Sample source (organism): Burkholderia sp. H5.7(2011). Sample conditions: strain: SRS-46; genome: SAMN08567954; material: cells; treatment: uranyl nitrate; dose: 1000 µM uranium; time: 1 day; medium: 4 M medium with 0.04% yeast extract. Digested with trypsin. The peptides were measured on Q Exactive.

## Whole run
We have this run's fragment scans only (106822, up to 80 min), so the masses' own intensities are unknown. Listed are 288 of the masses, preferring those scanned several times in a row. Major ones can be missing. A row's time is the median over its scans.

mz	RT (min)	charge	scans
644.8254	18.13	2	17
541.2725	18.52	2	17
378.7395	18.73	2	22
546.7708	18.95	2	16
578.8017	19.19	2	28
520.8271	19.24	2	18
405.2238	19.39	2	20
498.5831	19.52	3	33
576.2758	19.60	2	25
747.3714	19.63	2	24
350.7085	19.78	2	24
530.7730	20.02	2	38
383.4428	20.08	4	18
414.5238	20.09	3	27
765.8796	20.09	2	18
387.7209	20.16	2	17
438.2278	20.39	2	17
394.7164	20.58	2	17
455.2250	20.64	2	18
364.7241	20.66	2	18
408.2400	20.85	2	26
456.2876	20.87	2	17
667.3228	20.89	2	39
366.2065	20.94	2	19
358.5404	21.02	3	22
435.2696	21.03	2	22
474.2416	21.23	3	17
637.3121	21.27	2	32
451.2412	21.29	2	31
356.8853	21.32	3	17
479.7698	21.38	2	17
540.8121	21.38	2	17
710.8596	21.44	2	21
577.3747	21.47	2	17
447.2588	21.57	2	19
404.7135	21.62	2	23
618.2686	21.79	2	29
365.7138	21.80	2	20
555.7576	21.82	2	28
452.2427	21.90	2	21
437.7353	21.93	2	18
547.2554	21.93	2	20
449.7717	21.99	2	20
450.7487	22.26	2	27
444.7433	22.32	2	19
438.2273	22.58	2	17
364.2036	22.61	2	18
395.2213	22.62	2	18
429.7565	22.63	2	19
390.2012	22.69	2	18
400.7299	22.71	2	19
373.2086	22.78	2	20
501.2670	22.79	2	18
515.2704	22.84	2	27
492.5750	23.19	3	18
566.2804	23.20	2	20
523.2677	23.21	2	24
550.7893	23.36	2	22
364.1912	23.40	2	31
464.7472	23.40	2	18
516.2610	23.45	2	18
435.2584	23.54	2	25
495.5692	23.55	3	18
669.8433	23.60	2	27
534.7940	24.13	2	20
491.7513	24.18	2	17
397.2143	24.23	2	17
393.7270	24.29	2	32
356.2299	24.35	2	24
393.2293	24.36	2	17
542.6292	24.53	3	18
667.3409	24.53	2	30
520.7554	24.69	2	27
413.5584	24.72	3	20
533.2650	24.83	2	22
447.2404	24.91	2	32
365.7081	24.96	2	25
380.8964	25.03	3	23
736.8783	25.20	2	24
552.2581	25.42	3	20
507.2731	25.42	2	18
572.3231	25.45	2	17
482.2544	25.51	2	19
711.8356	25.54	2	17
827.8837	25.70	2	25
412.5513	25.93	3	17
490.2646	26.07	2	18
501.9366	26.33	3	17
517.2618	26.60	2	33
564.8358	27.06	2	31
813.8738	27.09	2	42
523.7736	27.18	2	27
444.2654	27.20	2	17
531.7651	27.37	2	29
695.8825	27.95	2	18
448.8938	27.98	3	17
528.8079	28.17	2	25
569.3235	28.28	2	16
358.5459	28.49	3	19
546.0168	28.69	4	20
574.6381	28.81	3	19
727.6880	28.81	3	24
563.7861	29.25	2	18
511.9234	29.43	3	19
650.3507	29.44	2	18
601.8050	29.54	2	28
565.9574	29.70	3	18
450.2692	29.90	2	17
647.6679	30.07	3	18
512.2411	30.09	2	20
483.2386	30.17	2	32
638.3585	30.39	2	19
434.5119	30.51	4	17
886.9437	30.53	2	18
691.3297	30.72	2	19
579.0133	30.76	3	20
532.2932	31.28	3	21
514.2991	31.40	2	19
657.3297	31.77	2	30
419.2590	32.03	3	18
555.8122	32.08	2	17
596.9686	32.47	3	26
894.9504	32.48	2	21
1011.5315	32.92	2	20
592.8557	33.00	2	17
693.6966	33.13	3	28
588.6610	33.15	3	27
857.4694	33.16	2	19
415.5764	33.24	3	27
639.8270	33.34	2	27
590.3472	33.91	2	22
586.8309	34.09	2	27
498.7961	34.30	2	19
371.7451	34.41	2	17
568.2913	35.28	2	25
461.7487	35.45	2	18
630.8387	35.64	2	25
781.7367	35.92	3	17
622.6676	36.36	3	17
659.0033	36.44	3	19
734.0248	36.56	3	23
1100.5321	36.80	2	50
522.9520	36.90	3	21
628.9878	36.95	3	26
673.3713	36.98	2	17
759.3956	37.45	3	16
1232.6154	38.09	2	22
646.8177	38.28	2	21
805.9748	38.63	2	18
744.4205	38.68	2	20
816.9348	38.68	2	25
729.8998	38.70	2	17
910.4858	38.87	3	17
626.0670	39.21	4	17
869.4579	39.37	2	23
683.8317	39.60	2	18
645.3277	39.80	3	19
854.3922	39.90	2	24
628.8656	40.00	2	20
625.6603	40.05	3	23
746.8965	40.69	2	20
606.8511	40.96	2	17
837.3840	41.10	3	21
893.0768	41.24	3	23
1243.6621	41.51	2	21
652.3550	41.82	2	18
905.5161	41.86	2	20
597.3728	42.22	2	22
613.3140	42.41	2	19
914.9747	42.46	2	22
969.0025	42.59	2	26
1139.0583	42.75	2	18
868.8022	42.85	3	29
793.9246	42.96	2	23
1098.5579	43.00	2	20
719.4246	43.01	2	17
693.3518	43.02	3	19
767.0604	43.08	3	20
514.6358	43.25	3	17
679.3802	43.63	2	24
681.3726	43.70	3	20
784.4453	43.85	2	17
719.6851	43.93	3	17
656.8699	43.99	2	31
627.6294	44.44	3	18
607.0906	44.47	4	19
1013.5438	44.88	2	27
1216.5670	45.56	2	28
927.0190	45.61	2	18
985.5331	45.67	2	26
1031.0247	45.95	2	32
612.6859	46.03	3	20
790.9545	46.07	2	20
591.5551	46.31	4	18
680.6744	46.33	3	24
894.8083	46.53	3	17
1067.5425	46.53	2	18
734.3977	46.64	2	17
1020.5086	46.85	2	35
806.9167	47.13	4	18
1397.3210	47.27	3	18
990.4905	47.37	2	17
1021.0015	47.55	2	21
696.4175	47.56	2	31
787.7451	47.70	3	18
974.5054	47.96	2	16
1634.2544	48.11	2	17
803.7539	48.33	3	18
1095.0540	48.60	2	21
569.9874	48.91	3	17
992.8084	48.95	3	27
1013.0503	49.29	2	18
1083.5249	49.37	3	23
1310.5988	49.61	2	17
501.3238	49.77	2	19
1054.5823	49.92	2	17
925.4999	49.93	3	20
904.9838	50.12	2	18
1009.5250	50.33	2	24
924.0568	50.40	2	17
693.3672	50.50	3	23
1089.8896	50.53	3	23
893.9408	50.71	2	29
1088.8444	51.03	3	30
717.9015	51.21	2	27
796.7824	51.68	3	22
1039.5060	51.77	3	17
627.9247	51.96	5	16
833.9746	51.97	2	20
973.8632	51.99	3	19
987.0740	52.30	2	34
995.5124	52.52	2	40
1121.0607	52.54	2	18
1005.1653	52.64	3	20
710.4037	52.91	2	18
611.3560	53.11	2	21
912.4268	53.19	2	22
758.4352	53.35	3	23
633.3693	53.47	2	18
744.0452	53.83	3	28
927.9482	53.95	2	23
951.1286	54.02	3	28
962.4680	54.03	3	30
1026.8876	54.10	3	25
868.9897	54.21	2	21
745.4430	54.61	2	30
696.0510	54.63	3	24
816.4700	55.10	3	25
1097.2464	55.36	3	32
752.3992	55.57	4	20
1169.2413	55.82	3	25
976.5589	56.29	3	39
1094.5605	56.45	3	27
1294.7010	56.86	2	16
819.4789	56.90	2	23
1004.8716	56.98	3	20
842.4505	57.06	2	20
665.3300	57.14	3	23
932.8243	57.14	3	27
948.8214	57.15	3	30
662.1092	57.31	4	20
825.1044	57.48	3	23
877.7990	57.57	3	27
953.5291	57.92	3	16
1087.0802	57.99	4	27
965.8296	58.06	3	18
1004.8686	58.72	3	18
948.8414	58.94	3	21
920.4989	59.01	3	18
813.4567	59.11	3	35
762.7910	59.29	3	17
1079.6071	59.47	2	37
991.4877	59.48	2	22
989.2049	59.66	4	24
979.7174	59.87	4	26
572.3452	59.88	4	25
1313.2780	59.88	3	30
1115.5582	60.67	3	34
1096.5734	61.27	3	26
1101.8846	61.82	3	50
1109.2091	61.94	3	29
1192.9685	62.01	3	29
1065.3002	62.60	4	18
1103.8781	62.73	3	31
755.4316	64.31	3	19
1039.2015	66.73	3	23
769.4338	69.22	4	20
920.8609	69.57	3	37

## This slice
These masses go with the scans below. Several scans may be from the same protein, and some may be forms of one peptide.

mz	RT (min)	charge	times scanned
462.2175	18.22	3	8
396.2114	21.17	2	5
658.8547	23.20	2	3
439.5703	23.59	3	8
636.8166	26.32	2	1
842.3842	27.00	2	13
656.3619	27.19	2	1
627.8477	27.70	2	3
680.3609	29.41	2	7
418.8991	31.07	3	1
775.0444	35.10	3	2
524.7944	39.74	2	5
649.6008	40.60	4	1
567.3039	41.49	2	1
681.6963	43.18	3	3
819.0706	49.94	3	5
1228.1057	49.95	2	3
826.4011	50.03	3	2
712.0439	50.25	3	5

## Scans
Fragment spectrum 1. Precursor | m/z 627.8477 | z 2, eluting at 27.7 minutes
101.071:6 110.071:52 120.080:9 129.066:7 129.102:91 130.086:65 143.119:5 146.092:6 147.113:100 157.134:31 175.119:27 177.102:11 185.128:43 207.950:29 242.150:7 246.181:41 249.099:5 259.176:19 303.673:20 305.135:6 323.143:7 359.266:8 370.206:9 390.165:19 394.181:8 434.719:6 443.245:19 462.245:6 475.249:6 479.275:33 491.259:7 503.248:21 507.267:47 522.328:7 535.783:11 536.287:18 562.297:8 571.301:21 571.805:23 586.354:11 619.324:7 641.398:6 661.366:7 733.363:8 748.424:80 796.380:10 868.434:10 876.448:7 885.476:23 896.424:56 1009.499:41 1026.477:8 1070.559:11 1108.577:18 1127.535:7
Fragment annotation: 147.11 [y1], 246.18 [y2], 359.27 [y3], 522.33 [y4], 748.42 [y6], 885.48 [y7], 443.25 [y7(2+)], 1070.56 [y9], 535.78 [y9(2+)], 571.30 [y10(2+)], 185.13 [b2], 242.15 [b3], 370.21 [b4], 507.27 [b5], 733.36 [b7], 896.42 [b8], 1009.50 [b9], 1108.58 [b10], 129.10 [y1-18], 130.09 [y1-17], 562.30 [y10-18(2+)], 157.13 [a2], 479.28 [a5], 868.43 [a8], 619.32 [precursor-17(2+)], 129.07 [int AG], 323.14 [int GQH], 390.17 [int PEY], 394.18 [int AGQH], 503.25 [int PEYL], 101.07 [immonium Q], 110.07 [immonium H], 571.81 [y10(2+) 13C]
Peptide call: LAGQHPEYLVK - firm
From: Cytochrome C (WJ96_22485, A0AAW3MMS7, Burkholderia ubonensis)

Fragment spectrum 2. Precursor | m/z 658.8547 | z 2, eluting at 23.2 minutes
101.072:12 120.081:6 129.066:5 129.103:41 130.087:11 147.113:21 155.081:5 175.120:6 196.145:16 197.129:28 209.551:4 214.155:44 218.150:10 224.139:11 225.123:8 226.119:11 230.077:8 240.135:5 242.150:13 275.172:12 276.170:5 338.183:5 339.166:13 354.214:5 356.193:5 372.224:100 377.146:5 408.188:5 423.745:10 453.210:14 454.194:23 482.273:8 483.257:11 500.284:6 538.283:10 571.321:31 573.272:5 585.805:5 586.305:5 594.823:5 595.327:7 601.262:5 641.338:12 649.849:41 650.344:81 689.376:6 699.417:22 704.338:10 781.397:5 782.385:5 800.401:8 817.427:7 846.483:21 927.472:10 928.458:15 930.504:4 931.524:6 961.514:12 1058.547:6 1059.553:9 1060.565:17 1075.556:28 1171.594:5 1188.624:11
Fragment annotation: 147.11 [y1], 218.15 [y2], 275.17 [y3], 372.22 [y4], 500.28 [y5], 571.32 [y6], 699.42 [y7], 846.48 [y8], 423.75 [y8(2+)], 961.51 [y9], 1075.56 [y10], 538.28 [y10(2+)], 594.82 [y11(2+)], 242.15 [b2], 356.19 [b3], 817.43 [b7], 585.81 [b11(2+)], 129.10 [y1-18], 130.09 [y1-17], 354.21 [y4-18], 483.26 [y5-17], 586.31 [y11-17(2+)], 224.14 [b2-18], 225.12 [b2-17], 338.18 [b3-18], 339.17 [b3-17], 453.21 [b4-18], 454.19 [b4-17], 601.26 [b5-17], 800.40 [b7-17], 927.47 [b8-18], 928.46 [b8-17], 101.07 [a1], 214.16 [a2], 649.85 [precursor-18(2+)], 650.34 [precursor-17(2+)], 129.07 [int GA], 155.08 [int PG], 226.12 [int QP], 230.08 [int ND], 276.17 [int FK], 377.15 [int NDF], 120.08 [immonium F], 595.33 [y11(2+) 13C]
Peptide call: QLNDFKAQPGAK - firm
From: Cytochrome C (WJ96_22485, A0AAW3MMS7, Burkholderia ubonensis)

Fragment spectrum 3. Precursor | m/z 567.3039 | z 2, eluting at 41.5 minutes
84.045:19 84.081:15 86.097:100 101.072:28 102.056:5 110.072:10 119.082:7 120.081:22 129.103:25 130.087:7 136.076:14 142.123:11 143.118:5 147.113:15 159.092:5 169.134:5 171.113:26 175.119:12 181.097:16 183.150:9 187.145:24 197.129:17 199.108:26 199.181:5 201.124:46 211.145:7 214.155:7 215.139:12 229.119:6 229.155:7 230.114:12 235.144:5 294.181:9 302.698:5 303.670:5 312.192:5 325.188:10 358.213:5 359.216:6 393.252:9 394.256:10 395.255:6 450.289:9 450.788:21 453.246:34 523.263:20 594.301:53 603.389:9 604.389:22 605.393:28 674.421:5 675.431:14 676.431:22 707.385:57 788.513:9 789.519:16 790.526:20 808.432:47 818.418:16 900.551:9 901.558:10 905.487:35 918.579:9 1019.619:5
Fragment annotation: 175.12 [y1], 523.26 [y4], 594.30 [y5], 707.39 [y6], 808.43 [y7], 905.49 [y8], 453.25 [y8(2+)], 229.12 [b2], 201.12 [a2], 171.11 [int PT-28], 181.10 [int PT-18], 183.15 [int LP-28], 187.15 [int TL-28], 197.13 [int TL-18], 199.11 [int PT], 211.15 [int LP], 215.14 [int TL], 294.18 [int LPT-18], 312.19 [int LPT], 86.10 [immonium L/I], 120.08 [immonium F]
Peptide call: DLPTLASNFR - firm
From: Carbamoyl phosphate synthase small chain (carA, A0A2S8ICQ4, Burkholderia cepacia)

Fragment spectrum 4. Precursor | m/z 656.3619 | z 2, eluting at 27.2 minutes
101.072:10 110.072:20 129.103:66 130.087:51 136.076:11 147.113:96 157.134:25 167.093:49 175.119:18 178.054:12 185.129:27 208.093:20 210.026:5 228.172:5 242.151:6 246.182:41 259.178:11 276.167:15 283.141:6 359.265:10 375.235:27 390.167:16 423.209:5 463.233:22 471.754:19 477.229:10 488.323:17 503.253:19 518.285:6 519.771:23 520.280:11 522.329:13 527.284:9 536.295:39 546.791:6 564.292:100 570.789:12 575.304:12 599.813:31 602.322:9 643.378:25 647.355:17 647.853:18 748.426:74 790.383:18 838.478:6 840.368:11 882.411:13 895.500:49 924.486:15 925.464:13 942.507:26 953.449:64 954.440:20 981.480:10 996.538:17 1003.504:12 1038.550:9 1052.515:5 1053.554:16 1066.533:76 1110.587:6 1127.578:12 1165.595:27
Compared with scan 1, the neutral mass is about 57.03 Da heavier. Recurring here: that scan's b2, b3, y1, y2, y3, y4 and y6. Shifted by that mass: that scan's b5 to 564.29, b7 to 790.38, b8 to 953.45, b9 to 1066.53, b10 to 1165.60.
Fragment annotation: 147.11 [y1], 246.18 [y2], 359.27 [y3], 522.33 [y4], 748.43 [y6], 942.51 [y7], 471.75 [y7(2+)], 1127.58 [y9], 599.81 [y10(2+)], 185.13 [b2], 242.15 [b3], 564.29 [b5], 790.38 [b7], 953.45 [b8], 477.23 [b8(2+)], 1066.53 [b9], 1165.60 [b10], 129.10 [y1-18], 130.09 [y1-17], 228.17 [y2-18], 924.49 [y7-18], 157.13 [a2], 536.30 [a5], 647.36 [precursor-18(2+)], 390.17 [int PEY], 503.25 [int PEYL], 602.32 [int PEYLV], 101.07 [immonium Q], 110.07 [immonium H], 136.08 [immonium Y], 647.85 [precursor-18(2+) 13C]
Peptide call: LAGQH(cam)PEYLVK - good
From: Cytochrome C (WJ96_22485, A0AAW3MMS7, Burkholderia ubonensis)

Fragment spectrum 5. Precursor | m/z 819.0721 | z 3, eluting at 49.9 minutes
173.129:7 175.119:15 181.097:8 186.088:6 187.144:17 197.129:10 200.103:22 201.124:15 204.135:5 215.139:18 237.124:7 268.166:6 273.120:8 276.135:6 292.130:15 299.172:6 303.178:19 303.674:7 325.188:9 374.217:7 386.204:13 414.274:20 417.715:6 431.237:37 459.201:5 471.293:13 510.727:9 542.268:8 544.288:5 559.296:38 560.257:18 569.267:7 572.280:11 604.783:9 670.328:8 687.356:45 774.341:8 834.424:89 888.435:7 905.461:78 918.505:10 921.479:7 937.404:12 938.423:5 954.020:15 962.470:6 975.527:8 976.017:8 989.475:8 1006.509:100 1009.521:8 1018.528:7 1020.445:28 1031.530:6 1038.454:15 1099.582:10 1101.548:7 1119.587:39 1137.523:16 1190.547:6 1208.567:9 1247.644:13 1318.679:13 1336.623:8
Fragment annotation: 175.12 [y1], 303.18 [y3], 374.22 [y4], 431.24 [y5], 559.30 [y6], 687.36 [y7], 834.42 [y8], 417.72 [y8(2+)], 905.46 [y9], 1006.51 [y10], 1119.59 [y11], 1247.64 [y12], 1318.68 [y13], 201.12 [b2], 386.20 [b4], 572.28 [b5], 774.34 [b7], 937.40 [b8], 1038.45 [b9], 1137.52 [b10], 1208.57 [b11], 1336.62 [b12], 542.27 [y6-17], 670.33 [y7-17], 888.44 [y9-17], 989.48 [y10-17], 1020.45 [b9-18], 1190.55 [b11-18], 173.13 [a2], 544.29 [a5], 186.09 [int GQ], 187.14 [int LT-28], 197.13 [int LT-18], 200.10 [int AQ], 215.14 [int LT], 273.12 [int SGQ], 276.14 [int FQ], 299.17 [int VAQ], 459.20 [int SGQW]
Peptide call: LSGQWSDYTVAQLTAFQQGAGAR - firm
From: Cytochrome C (WJ96_22485, A0AAW3MMS7, Burkholderia ubonensis)

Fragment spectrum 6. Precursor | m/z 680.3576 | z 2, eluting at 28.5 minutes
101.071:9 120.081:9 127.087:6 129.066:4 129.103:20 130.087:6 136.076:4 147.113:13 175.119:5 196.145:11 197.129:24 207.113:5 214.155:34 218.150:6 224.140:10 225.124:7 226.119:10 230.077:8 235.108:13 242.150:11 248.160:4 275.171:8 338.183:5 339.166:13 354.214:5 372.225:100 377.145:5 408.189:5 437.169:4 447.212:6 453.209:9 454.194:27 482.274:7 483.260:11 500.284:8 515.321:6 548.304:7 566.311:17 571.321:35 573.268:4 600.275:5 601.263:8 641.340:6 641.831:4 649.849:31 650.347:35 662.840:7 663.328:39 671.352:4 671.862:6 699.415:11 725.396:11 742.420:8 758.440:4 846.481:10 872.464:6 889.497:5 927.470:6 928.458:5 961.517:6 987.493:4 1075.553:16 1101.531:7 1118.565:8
Against scan 2, the neutral mass is about 43.01 Da heavier. Recurring here: scan 2's b2, y1, y2, y3, y4, y5 and y6. Moved by the same mass: scan 2's y7 to 742.42, y8 to 889.50, y10 to 1118.57.
Fragment annotation: 147.11 [y1], 218.15 [y2], 275.17 [y3], 372.23 [y4], 500.28 [y5], 571.32 [y6], 742.42 [y7], 889.50 [y8], 1118.57 [y10], 242.15 [b2], 129.10 [y1-18], 130.09 [y1-17], 354.21 [y4-18], 483.26 [y5-17], 725.40 [y7-17], 872.46 [y8-17], 987.49 [y9-17], 1101.53 [y10-17], 224.14 [b2-18], 225.12 [b2-17], 338.18 [b3-18], 339.17 [b3-17], 453.21 [b4-18], 454.19 [b4-17], 600.28 [b5-18], 601.26 [b5-17], 101.07 [a1], 214.16 [a2], 671.35 [precursor-18(2+)], 129.07 [int GA], 226.12 [int QP], 230.08 [int ND], 377.15 [int NDF], 120.08 [immonium F]
Peptide call: QLNDFK(carb)AQPGAK - good
From: Cytochrome C (WJ96_22485, A0AAW3MMS7, Burkholderia ubonensis)

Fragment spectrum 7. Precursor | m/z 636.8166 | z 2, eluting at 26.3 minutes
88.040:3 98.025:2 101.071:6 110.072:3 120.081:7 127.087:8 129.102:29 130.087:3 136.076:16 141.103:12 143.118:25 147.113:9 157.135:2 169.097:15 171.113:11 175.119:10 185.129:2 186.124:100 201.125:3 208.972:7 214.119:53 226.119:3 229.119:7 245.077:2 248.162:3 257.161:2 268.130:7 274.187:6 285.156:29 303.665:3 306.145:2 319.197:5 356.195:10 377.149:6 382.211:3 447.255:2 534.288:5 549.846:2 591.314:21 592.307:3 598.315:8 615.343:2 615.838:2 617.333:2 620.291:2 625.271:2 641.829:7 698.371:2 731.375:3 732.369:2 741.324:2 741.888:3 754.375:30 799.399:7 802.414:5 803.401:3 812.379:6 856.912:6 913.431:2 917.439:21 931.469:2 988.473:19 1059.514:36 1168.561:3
Fragment annotation: 147.11 [y1], 248.16 [y2], 319.20 [y3], 447.26 [y4], 534.29 [y5], 591.31 [y6], 754.38 [y7], 917.44 [y8], 988.47 [y9], 1059.51 [y10], 214.12 [b2], 285.16 [b3], 356.20 [b4], 129.10 [y1-18], 130.09 [y1-17], 268.13 [b3-17], 186.12 [a2], 257.16 [a3], 143.12 [int VA-28], 171.11 [int VA], 306.15 [int AAY], 101.07 [immonium Q], 136.08 [immonium Y]
Peptide call: NVAAYYGSQATK - firm
From: a variant or close relative of Cytochrome C (WJ96_22485, A0AAW3MMS7, Burkholderia ubonensis)

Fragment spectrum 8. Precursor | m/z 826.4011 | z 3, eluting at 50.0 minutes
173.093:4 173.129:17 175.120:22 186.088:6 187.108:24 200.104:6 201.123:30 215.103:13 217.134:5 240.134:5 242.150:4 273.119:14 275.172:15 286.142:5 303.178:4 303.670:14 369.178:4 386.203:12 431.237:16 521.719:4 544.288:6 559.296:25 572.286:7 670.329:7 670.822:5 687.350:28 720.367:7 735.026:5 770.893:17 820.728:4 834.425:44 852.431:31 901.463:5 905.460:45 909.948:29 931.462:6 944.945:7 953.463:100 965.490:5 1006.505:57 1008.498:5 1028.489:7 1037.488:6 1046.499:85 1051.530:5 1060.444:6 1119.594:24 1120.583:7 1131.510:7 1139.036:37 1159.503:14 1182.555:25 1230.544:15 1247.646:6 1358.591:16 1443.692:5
Fragment annotation: none made
Peptide call: unidentified

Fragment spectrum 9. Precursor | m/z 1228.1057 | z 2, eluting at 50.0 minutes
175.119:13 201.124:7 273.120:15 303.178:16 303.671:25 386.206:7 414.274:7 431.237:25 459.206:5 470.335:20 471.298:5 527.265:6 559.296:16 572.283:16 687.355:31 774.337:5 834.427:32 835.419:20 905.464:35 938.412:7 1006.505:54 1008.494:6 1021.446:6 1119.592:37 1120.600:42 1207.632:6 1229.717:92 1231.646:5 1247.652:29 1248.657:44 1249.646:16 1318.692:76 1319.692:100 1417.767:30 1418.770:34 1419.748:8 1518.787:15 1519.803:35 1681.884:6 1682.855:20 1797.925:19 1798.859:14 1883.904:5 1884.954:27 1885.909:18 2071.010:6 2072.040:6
The same neutral mass as scan 5, in a different charge state and at about the same time. Shared peaks include that scan's y6, y7, y8, y9, y10, y11, y12 and y13.
Fragment annotation: 175.12 [y1], 303.18 [y3], 431.24 [y5], 559.30 [y6], 687.36 [y7], 834.43 [y8], 905.46 [y9], 1006.51 [y10], 1119.59 [y11], 1247.65 [y12], 1318.69 [y13], 1417.77 [y14], 1681.88 [y16], 201.12 [b2], 386.21 [b4], 572.28 [b5], 774.34 [b7], 273.12 [int SGQ], 1120.60 [y11 13C], 1319.69 [y13 13C], 1418.77 [y14 13C]
Peptide call: LSGQWSDYTVAQLTAFQQGAGAR - firm
From: Cytochrome C (WJ96_22485, A0AAW3MMS7, Burkholderia ubonensis)

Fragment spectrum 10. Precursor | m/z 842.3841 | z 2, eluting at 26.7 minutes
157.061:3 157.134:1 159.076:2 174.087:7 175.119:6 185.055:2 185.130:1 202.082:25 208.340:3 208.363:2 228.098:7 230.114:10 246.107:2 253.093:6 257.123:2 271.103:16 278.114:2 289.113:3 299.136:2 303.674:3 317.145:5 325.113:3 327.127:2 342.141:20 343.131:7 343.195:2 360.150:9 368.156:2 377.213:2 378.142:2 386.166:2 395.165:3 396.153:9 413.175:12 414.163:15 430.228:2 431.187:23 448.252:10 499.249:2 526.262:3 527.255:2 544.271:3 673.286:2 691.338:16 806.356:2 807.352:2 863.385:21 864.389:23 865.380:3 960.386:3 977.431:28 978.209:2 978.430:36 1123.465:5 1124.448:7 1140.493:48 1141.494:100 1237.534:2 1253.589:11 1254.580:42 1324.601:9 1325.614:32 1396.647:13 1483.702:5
Fragment annotation: none made
Peptide call: no confident match

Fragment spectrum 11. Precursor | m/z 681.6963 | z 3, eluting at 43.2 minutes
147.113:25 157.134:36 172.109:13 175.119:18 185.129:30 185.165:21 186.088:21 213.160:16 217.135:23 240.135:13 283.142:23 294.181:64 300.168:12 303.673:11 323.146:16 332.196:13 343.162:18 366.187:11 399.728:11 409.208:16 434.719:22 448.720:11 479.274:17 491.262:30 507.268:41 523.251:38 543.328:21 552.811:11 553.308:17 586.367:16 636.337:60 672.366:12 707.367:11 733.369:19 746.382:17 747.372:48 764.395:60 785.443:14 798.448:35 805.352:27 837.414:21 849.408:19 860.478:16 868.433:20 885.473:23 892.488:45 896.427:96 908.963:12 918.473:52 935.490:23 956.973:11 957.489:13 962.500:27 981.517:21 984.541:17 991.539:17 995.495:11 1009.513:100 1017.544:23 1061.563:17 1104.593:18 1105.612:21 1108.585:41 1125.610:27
Compared with scan 1, this peptide measures about 788.39 Da heavier. Shared peaks include scan 1's b2, b5, b7, b8, b9, b10 and y1.
Fragment annotation: 147.11 [y1], 294.18 [y2], 409.21 [y3], 523.25 [y4], 636.34 [y5], 764.40 [y6], 935.49 [y7], 185.13 [b2], 507.27 [b5], 733.37 [b7], 896.43 [b8], 448.72 [b8(2+)], 1009.51 [b9], 1108.59 [b10], 746.38 [y6-18], 747.37 [y6-17], 918.47 [y7-17], 1017.54 [y8-17], 956.97 [y16-17(2+)], 157.13 [a2], 479.27 [a5], 868.43 [a8], 981.52 [a9], 185.17 [int LV-28], 186.09 [int GQ], 213.16 [int LV], 300.17 [int K(carb)Q], 323.15 [int GQH], 343.16 [int LND]
Peptide call: LAGQHPEYLVK(carb)QLNDFK - good
From: Cytochrome C (WJ96_22485, A0AAW3MMS7, Burkholderia ubonensis)

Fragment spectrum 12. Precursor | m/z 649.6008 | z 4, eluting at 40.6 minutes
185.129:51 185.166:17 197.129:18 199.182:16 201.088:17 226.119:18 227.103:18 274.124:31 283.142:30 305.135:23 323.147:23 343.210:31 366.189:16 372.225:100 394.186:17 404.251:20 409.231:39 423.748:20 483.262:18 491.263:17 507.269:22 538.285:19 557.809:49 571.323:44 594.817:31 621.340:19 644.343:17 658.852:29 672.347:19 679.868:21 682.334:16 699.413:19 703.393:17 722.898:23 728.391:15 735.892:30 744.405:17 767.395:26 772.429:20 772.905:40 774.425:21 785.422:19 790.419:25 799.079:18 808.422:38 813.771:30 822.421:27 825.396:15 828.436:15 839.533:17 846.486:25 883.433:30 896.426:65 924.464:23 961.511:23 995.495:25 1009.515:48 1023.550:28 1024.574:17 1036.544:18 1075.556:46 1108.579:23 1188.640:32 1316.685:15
Against scan 11, this peptide measures about 552.31 Da heavier. Recurring here: scan 11's b2, b5, b8, b9 and b10. Moved by the same mass: scan 11's y1 to 699.41 (y7 here), y2 to 846.49 (y8 here), y3 to 961.51 (y9 here), y4 to 1075.56 (y10 here), y5 to 1188.64 (y11 here).
Fragment annotation: 372.23 [y4], 571.32 [y6], 699.41 [y7], 846.49 [y8], 423.75 [y8(2+)], 961.51 [y9], 1075.56 [y10], 538.29 [y10(2+)], 1188.64 [y11], 594.82 [y11(2+)], 1316.69 [y12], 658.85 [y12(2+)], 744.41 [y13(2+)], 785.42 [y20(3+)], 185.13 [b2], 507.27 [b5], 896.43 [b8], 1009.52 [b9], 1108.58 [b10], 483.26 [y5-17], 735.89 [y13-17(2+)], 1036.54 [y18-17(2+)], 226.12 [int QP], 227.10 [int PE], 283.14 [int QPG], 323.15 [int GQH], 394.19 [int AGQH]
Peptide call: LAGQHPEYLVK(carb)QLNDFKAQPGAK - good
From: Cytochrome C (WJ96_22485, A0AAW3MMS7, Burkholderia ubonensis)

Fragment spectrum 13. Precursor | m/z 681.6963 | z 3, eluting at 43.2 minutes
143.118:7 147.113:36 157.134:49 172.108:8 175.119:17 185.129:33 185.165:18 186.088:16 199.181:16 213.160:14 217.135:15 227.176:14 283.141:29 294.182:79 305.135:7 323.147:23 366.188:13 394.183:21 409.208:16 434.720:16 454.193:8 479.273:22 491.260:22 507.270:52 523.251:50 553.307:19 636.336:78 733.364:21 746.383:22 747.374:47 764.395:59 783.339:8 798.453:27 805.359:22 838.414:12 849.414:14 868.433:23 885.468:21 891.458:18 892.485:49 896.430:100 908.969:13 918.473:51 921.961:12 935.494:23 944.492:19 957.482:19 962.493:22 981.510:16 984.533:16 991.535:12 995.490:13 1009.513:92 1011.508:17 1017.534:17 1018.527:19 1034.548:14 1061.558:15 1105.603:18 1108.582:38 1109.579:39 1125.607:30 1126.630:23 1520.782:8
Same precursor as scan 11 and at about the same time. Recurring here: scan 11's b10, y1, y2, y3, y4, y5, y6 and y7.
Fragment annotation: 147.11 [y1], 294.18 [y2], 409.21 [y3], 523.25 [y4], 636.34 [y5], 764.40 [y6], 935.49 [y7], 185.13 [b2], 507.27 [b5], 733.36 [b7], 896.43 [b8], 1009.51 [b9], 1108.58 [b10], 746.38 [y6-18], 747.37 [y6-17], 918.47 [y7-17], 1017.53 [y8-17], 157.13 [a2], 479.27 [a5], 868.43 [a8], 185.17 [int LV-28], 186.09 [int GQ], 213.16 [int LV], 323.15 [int GQH], 394.18 [int AGQH], 1109.58 [b10 13C]
Peptide call: LAGQHPEYLVK(carb)QLNDFK - good
From: Cytochrome C (WJ96_22485, A0AAW3MMS7, Burkholderia ubonensis)

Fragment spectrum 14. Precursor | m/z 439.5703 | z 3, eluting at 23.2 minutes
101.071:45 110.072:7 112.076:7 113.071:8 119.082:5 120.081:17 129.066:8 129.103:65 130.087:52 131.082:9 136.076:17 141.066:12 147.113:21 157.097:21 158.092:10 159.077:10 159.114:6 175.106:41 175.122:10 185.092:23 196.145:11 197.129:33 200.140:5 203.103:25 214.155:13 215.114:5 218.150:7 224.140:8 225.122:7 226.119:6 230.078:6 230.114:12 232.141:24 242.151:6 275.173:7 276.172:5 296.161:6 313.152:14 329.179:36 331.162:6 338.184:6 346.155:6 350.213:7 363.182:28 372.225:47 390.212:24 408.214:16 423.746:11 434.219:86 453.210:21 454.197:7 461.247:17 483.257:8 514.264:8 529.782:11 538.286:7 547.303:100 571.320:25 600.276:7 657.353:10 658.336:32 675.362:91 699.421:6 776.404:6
The same neutral mass as scan 2, at another charge and at about the same time. Recurring here: scan 2's y1, y2, y3, y4, y6, y7, y8(2+) and y10(2+).
Fragment annotation: 147.11 [y1], 218.15 [y2], 275.17 [y3], 372.23 [y4], 571.32 [y6], 699.42 [y7], 350.21 [y7(2+)], 423.75 [y8(2+)], 538.29 [y10(2+)], 242.15 [b2], 129.10 [y1-18], 130.09 [y1-17], 200.14 [y2-18], 483.26 [y5-17], 224.14 [b2-18], 225.12 [b2-17], 338.18 [b3-18], 453.21 [b4-18], 454.20 [b4-17], 600.28 [b5-18], 101.07 [a1], 214.16 [a2], 226.12 [int PGA], 120.08 [immonium F]
Peptide call: QLNDFKAQPGAK - firm
From: Cytochrome C (WJ96_22485, A0AAW3MMS7, Burkholderia ubonensis)

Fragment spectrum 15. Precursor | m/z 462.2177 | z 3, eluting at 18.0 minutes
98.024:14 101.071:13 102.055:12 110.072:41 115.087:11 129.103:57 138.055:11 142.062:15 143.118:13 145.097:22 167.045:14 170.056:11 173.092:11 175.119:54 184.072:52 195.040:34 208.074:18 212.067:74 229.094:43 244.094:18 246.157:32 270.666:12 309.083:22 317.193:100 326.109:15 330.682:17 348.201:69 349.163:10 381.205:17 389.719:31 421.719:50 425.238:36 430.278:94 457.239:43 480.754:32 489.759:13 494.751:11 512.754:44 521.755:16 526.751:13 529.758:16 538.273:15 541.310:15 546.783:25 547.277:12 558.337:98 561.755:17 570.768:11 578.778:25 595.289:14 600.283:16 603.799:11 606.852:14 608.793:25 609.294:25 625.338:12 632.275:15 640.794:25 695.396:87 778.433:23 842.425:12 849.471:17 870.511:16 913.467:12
Fragment annotation: 175.12 [y1], 842.43 [y7], 421.72 [y7(2+)], 913.47 [y8], 457.24 [y8(2+)], 521.76 [y9(2+)], 578.78 [y10(2+)], 229.09 [b2], 512.75 [y9-18(2+)], 212.07 [b2-17], 326.11 [b3-17], 101.07 [immonium Q], 102.06 [immonium E], 110.07 [immonium H]
Peptide call: NNNEAMHQIASR - good
From: Cytochrome C (WJ96_22485, A0AAW3MMS7, Burkholderia ubonensis)

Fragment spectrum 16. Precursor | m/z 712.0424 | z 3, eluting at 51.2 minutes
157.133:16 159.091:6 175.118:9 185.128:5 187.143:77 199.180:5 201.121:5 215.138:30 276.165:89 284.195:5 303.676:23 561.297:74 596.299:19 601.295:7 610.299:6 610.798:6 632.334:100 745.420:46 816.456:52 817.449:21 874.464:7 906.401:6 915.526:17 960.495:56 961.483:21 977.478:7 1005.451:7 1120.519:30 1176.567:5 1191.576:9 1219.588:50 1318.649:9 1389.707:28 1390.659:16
Fragment annotation: 175.12 [y1], 276.17 [y2], 561.30 [y5], 632.33 [y6], 745.42 [y7], 816.46 [y8], 915.53 [y9], 874.46 [y16(2+)], 960.50 [y18(2+)], 215.14 [b2], 1120.52 [b10], 1219.59 [b11], 610.30 [b11(2+)], 1318.65 [b12], 1389.71 [b13], 601.30 [b11-18(2+)], 187.14 [a2], 157.13 [int AI-28], 185.13 [int AI], 284.20 [int VAI], 610.80 [b11(2+) 13C]
Peptide call: TLGDYLRDEGVVAIAGIDTR - firm
From: Carbamoyl phosphate synthase small chain (carA, A0A2S8ICQ4, Burkholderia cepacia)

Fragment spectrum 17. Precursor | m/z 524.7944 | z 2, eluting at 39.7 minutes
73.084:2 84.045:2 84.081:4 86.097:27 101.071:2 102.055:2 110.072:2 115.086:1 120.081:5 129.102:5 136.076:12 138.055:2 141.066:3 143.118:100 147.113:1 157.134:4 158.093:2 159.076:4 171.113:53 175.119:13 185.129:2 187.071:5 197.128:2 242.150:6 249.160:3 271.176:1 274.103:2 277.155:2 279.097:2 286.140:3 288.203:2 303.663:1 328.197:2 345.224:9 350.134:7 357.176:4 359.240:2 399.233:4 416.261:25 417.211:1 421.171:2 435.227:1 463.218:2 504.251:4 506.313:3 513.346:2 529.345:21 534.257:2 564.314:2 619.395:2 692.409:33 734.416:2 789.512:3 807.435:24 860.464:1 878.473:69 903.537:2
Fragment annotation: 175.12 [y1], 288.20 [y2], 345.22 [y3], 416.26 [y4], 529.35 [y5], 692.41 [y6], 807.44 [y7], 878.47 [y8], 171.11 [b2], 242.15 [b3], 357.18 [b4], 158.09 [y1-17], 271.18 [y2-17], 328.20 [y3-17], 399.23 [y4-17], 860.46 [y8-18], 143.12 [a2], 157.13 [int IA-28], 159.08 [int AD-28], 185.13 [int IA], 187.07 [int AD], 249.16 [int YI-28], 277.16 [int YI], 279.10 [int DY], 286.14 [int VAD], 350.13 [int ADY], 463.22 [int ADYI], 86.10 [immonium L/I], 136.08 [immonium Y]
Peptide call: AVADYIAGLR - firm
From: a variant or close relative of Cytochrome C (WJ96_22485, A0AAW3MMS7, Burkholderia ubonensis)

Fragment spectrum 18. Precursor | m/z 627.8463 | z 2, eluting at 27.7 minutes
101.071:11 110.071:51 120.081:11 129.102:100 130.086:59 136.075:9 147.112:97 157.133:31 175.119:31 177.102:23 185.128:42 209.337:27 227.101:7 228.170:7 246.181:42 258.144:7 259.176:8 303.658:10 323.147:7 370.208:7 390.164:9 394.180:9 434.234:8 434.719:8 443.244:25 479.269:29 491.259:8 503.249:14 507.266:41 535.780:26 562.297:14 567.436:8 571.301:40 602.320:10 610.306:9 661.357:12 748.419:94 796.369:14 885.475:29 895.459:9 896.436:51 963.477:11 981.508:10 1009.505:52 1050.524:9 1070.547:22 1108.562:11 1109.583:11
The same precursor as scan 1 and at about the same time. The peaks in common include that scan's y1, y2, y6, y7, y7(2+), y9, y9(2+) and y10(2+).
Fragment annotation: 147.11 [y1], 246.18 [y2], 748.42 [y6], 885.48 [y7], 443.24 [y7(2+)], 1070.55 [y9], 535.78 [y9(2+)], 571.30 [y10(2+)], 185.13 [b2], 370.21 [b4], 507.27 [b5], 896.44 [b8], 1009.51 [b9], 1108.56 [b10], 129.10 [y1-18], 130.09 [y1-17], 228.17 [y2-18], 434.23 [y7-18(2+)], 562.30 [y10-18(2+)], 157.13 [a2], 479.27 [a5], 981.51 [a9], 227.10 [int PE], 323.15 [int GQH], 390.16 [int PEY], 394.18 [int AGQH], 503.25 [int PEYL], 602.32 [int PEYLV], 101.07 [immonium Q], 110.07 [immonium H], 136.08 [immonium Y]
Peptide call: LAGQHPEYLVK - firm
From: Cytochrome C (WJ96_22485, A0AAW3MMS7, Burkholderia ubonensis)

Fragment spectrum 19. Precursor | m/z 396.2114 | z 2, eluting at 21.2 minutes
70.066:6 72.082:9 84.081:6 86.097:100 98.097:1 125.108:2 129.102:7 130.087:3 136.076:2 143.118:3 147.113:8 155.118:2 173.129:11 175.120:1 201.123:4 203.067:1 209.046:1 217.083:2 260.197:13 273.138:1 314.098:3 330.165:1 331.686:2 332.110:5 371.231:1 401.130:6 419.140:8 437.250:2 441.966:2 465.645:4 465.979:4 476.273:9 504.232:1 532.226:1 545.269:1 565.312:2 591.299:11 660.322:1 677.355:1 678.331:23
Fragment annotation: 147.11 [y1], 260.20 [y2], 476.27 [y4], 591.30 [y5], 678.33 [y6], 201.12 [b2], 532.23 [b5], 129.10 [y1-18], 130.09 [y1-17], 371.23 [y3-18], 660.32 [y6-18], 173.13 [a2], 504.23 [a5], 203.07 [int SD], 217.08 [int SE], 314.10 [int DSE-18], 330.17 [int SEI], 332.11 [int DSE], 419.14 [int SDSE], 84.08 [immonium K-17], 86.10 [immonium L/I]
Peptide call: LSDSEIK - firm
From: Cytochrome C (WJ96_22485, A0AAW3MMS7, Burkholderia ubonensis)

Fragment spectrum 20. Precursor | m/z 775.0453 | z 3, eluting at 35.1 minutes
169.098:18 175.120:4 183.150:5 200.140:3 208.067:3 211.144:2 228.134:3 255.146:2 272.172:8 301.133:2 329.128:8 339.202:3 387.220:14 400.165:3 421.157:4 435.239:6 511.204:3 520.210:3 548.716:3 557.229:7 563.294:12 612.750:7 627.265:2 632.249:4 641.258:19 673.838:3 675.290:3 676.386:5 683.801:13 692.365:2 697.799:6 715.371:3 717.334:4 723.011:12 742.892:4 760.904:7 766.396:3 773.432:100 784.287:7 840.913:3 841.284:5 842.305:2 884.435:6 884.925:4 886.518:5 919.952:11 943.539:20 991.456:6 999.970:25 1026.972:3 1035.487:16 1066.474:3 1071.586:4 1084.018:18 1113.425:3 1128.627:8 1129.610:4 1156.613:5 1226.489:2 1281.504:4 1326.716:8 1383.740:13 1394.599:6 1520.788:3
Fragment annotation: none made
Peptide call: none found

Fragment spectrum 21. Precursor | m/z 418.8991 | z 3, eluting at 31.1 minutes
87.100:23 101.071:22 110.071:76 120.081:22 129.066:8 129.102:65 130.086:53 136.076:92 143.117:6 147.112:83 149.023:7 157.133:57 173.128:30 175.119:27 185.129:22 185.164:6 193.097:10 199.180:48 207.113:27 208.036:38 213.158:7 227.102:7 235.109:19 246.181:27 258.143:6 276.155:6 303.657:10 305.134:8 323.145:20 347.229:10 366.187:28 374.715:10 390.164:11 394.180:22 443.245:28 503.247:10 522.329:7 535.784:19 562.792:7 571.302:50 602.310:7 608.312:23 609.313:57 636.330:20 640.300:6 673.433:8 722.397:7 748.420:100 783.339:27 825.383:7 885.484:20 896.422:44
The same neutral mass as scan 18, at another charge, but 3 min later. Recurring here: that scan's b8, y1, y2, y6, y7, y7(2+), y9(2+) and y10(2+).
Fragment annotation: 147.11 [y1], 246.18 [y2], 522.33 [y4], 748.42 [y6], 374.72 [y6(2+)], 885.48 [y7], 443.25 [y7(2+)], 535.78 [y9(2+)], 571.30 [y10(2+)], 185.13 [b2], 896.42 [b8], 129.10 [y1-18], 130.09 [y1-17], 562.79 [y10-17(2+)], 157.13 [a2], 129.07 [int AG], 185.16 [int LV-28], 213.16 [int LV], 227.10 [int PE], 323.15 [int GQH], 390.16 [int PEY], 394.18 [int AGQH], 503.25 [int PEYL], 101.07 [immonium Q], 110.07 [immonium H], 136.08 [immonium Y]
Peptide call: LAGQHPEYLVK - firm
From: Cytochrome C (WJ96_22485, A0AAW3MMS7, Burkholderia ubonensis)

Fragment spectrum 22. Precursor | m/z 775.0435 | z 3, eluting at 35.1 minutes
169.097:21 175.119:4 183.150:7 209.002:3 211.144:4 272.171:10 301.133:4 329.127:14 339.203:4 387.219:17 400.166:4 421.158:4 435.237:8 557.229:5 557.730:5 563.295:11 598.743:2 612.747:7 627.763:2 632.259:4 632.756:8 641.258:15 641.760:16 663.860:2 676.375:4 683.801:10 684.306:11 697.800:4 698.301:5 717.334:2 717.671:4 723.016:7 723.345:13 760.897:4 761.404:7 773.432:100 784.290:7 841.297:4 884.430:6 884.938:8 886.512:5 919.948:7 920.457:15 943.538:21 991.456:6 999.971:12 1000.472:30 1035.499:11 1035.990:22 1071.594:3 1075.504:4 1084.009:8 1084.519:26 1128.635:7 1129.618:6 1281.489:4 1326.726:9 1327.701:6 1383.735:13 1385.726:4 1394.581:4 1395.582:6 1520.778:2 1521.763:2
Fragment annotation: none made
Peptide call: unidentified

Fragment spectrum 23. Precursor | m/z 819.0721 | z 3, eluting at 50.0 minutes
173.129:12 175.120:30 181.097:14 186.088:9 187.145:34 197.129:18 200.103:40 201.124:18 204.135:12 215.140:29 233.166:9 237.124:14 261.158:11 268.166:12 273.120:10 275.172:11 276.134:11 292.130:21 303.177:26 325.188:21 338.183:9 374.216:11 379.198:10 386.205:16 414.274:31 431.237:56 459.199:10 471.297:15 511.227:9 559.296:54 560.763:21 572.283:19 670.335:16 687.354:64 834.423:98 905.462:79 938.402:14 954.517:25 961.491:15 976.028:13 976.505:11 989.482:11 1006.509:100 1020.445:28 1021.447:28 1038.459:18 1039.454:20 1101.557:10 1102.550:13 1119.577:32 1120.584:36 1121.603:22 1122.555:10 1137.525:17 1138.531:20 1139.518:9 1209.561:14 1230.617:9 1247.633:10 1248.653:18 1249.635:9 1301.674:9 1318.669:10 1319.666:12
The same precursor as scan 5 and at about the same time. The peaks in common include that scan's y3, y4, y5, y6, y7, y8, y9 and y10.
Fragment annotation: 175.12 [y1], 303.18 [y3], 374.22 [y4], 431.24 [y5], 559.30 [y6], 687.35 [y7], 834.42 [y8], 905.46 [y9], 1006.51 [y10], 201.12 [b2], 386.21 [b4], 572.28 [b5], 1038.46 [b9], 1137.53 [b10], 670.34 [y7-17], 989.48 [y10-17], 1230.62 [y12-17], 1301.67 [y13-17], 1020.45 [b9-18], 173.13 [a2], 186.09 [int GQ], 187.15 [int LT-28], 197.13 [int LT-18], 200.10 [int AQ], 215.14 [int LT], 273.12 [int SGQ], 276.13 [int FQ], 459.20 [int SGQW], 1021.45 [b9-18 13C], 1039.45 [b9 13C], 1138.53 [b10 13C]
Peptide call: LSGQWSDYTVAQLTAFQQGAGAR - firm
From: Cytochrome C (WJ96_22485, A0AAW3MMS7, Burkholderia ubonensis)

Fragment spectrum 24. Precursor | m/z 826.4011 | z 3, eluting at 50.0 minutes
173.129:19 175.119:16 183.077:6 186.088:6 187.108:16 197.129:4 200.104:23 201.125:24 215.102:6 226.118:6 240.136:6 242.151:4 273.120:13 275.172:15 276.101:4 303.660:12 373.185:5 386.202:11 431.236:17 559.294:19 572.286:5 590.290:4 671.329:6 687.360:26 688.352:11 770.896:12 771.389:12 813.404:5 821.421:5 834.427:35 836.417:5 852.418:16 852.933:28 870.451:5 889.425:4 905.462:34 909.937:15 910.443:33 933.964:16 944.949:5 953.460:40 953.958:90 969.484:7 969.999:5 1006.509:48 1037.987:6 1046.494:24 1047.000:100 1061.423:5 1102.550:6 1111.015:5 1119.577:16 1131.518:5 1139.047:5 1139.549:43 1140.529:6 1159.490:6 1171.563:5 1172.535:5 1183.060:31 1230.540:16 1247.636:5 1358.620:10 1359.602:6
Fragment annotation: none made
Peptide call: unknown

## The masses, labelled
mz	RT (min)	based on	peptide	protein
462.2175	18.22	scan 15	NNNEAMHQIASR	Cytochrome C (A0AAW3MMS7)
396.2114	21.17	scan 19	LSDSEIK	Cytochrome C (A0AAW3MMS7)
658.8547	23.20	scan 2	QLNDFKAQPGAK	Cytochrome C (A0AAW3MMS7)
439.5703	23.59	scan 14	QLNDFKAQPGAK	Cytochrome C (A0AAW3MMS7)
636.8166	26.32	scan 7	NVAAYYGSQATK	a variant or close relative of Cytochrome C (A0AAW3MMS7)
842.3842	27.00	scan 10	unknown	-
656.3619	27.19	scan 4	LAGQH(cam)PEYLVK	Cytochrome C (A0AAW3MMS7)
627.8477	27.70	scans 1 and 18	LAGQHPEYLVK	Cytochrome C (A0AAW3MMS7)
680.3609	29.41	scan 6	QLNDFK(carb)AQPGAK	Cytochrome C (A0AAW3MMS7)
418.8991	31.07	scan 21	LAGQHPEYLVK	Cytochrome C (A0AAW3MMS7)
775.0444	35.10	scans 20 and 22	unknown	-
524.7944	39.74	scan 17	AVADYIAGLR	a variant or close relative of Cytochrome C (A0AAW3MMS7)
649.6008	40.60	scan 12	LAGQHPEYLVK(carb)QLNDFKAQPGAK	Cytochrome C (A0AAW3MMS7)
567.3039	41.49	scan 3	DLPTLASNFR	carA
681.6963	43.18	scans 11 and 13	LAGQHPEYLVK(carb)QLNDFK	Cytochrome C (A0AAW3MMS7)
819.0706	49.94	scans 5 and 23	LSGQWSDYTVAQLTAFQQGAGAR	Cytochrome C (A0AAW3MMS7)
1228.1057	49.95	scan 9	LSGQWSDYTVAQLTAFQQGAGAR	Cytochrome C (A0AAW3MMS7)
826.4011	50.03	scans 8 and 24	unknown	-
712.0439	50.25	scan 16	TLGDYLRDEGVVAIAGIDTR	carA

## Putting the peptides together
- Scans 1, 2, 4, 5, 6, 7, 9, 11, 12, 13, 14, 15, 17, 18, 19, 21 and 23: 9 peptides of Cytochrome C (WJ96_22485, A0AAW3MMS7, Burkholderia ubonensis) or of its close relatives.
- Scans 3 and 16: 2 peptides of Carbamoyl phosphate synthase small chain (carA, A0A2S8ICQ4, Burkholderia cepacia). These scans cover residues 87-96 and 100-119 of its 381 residues.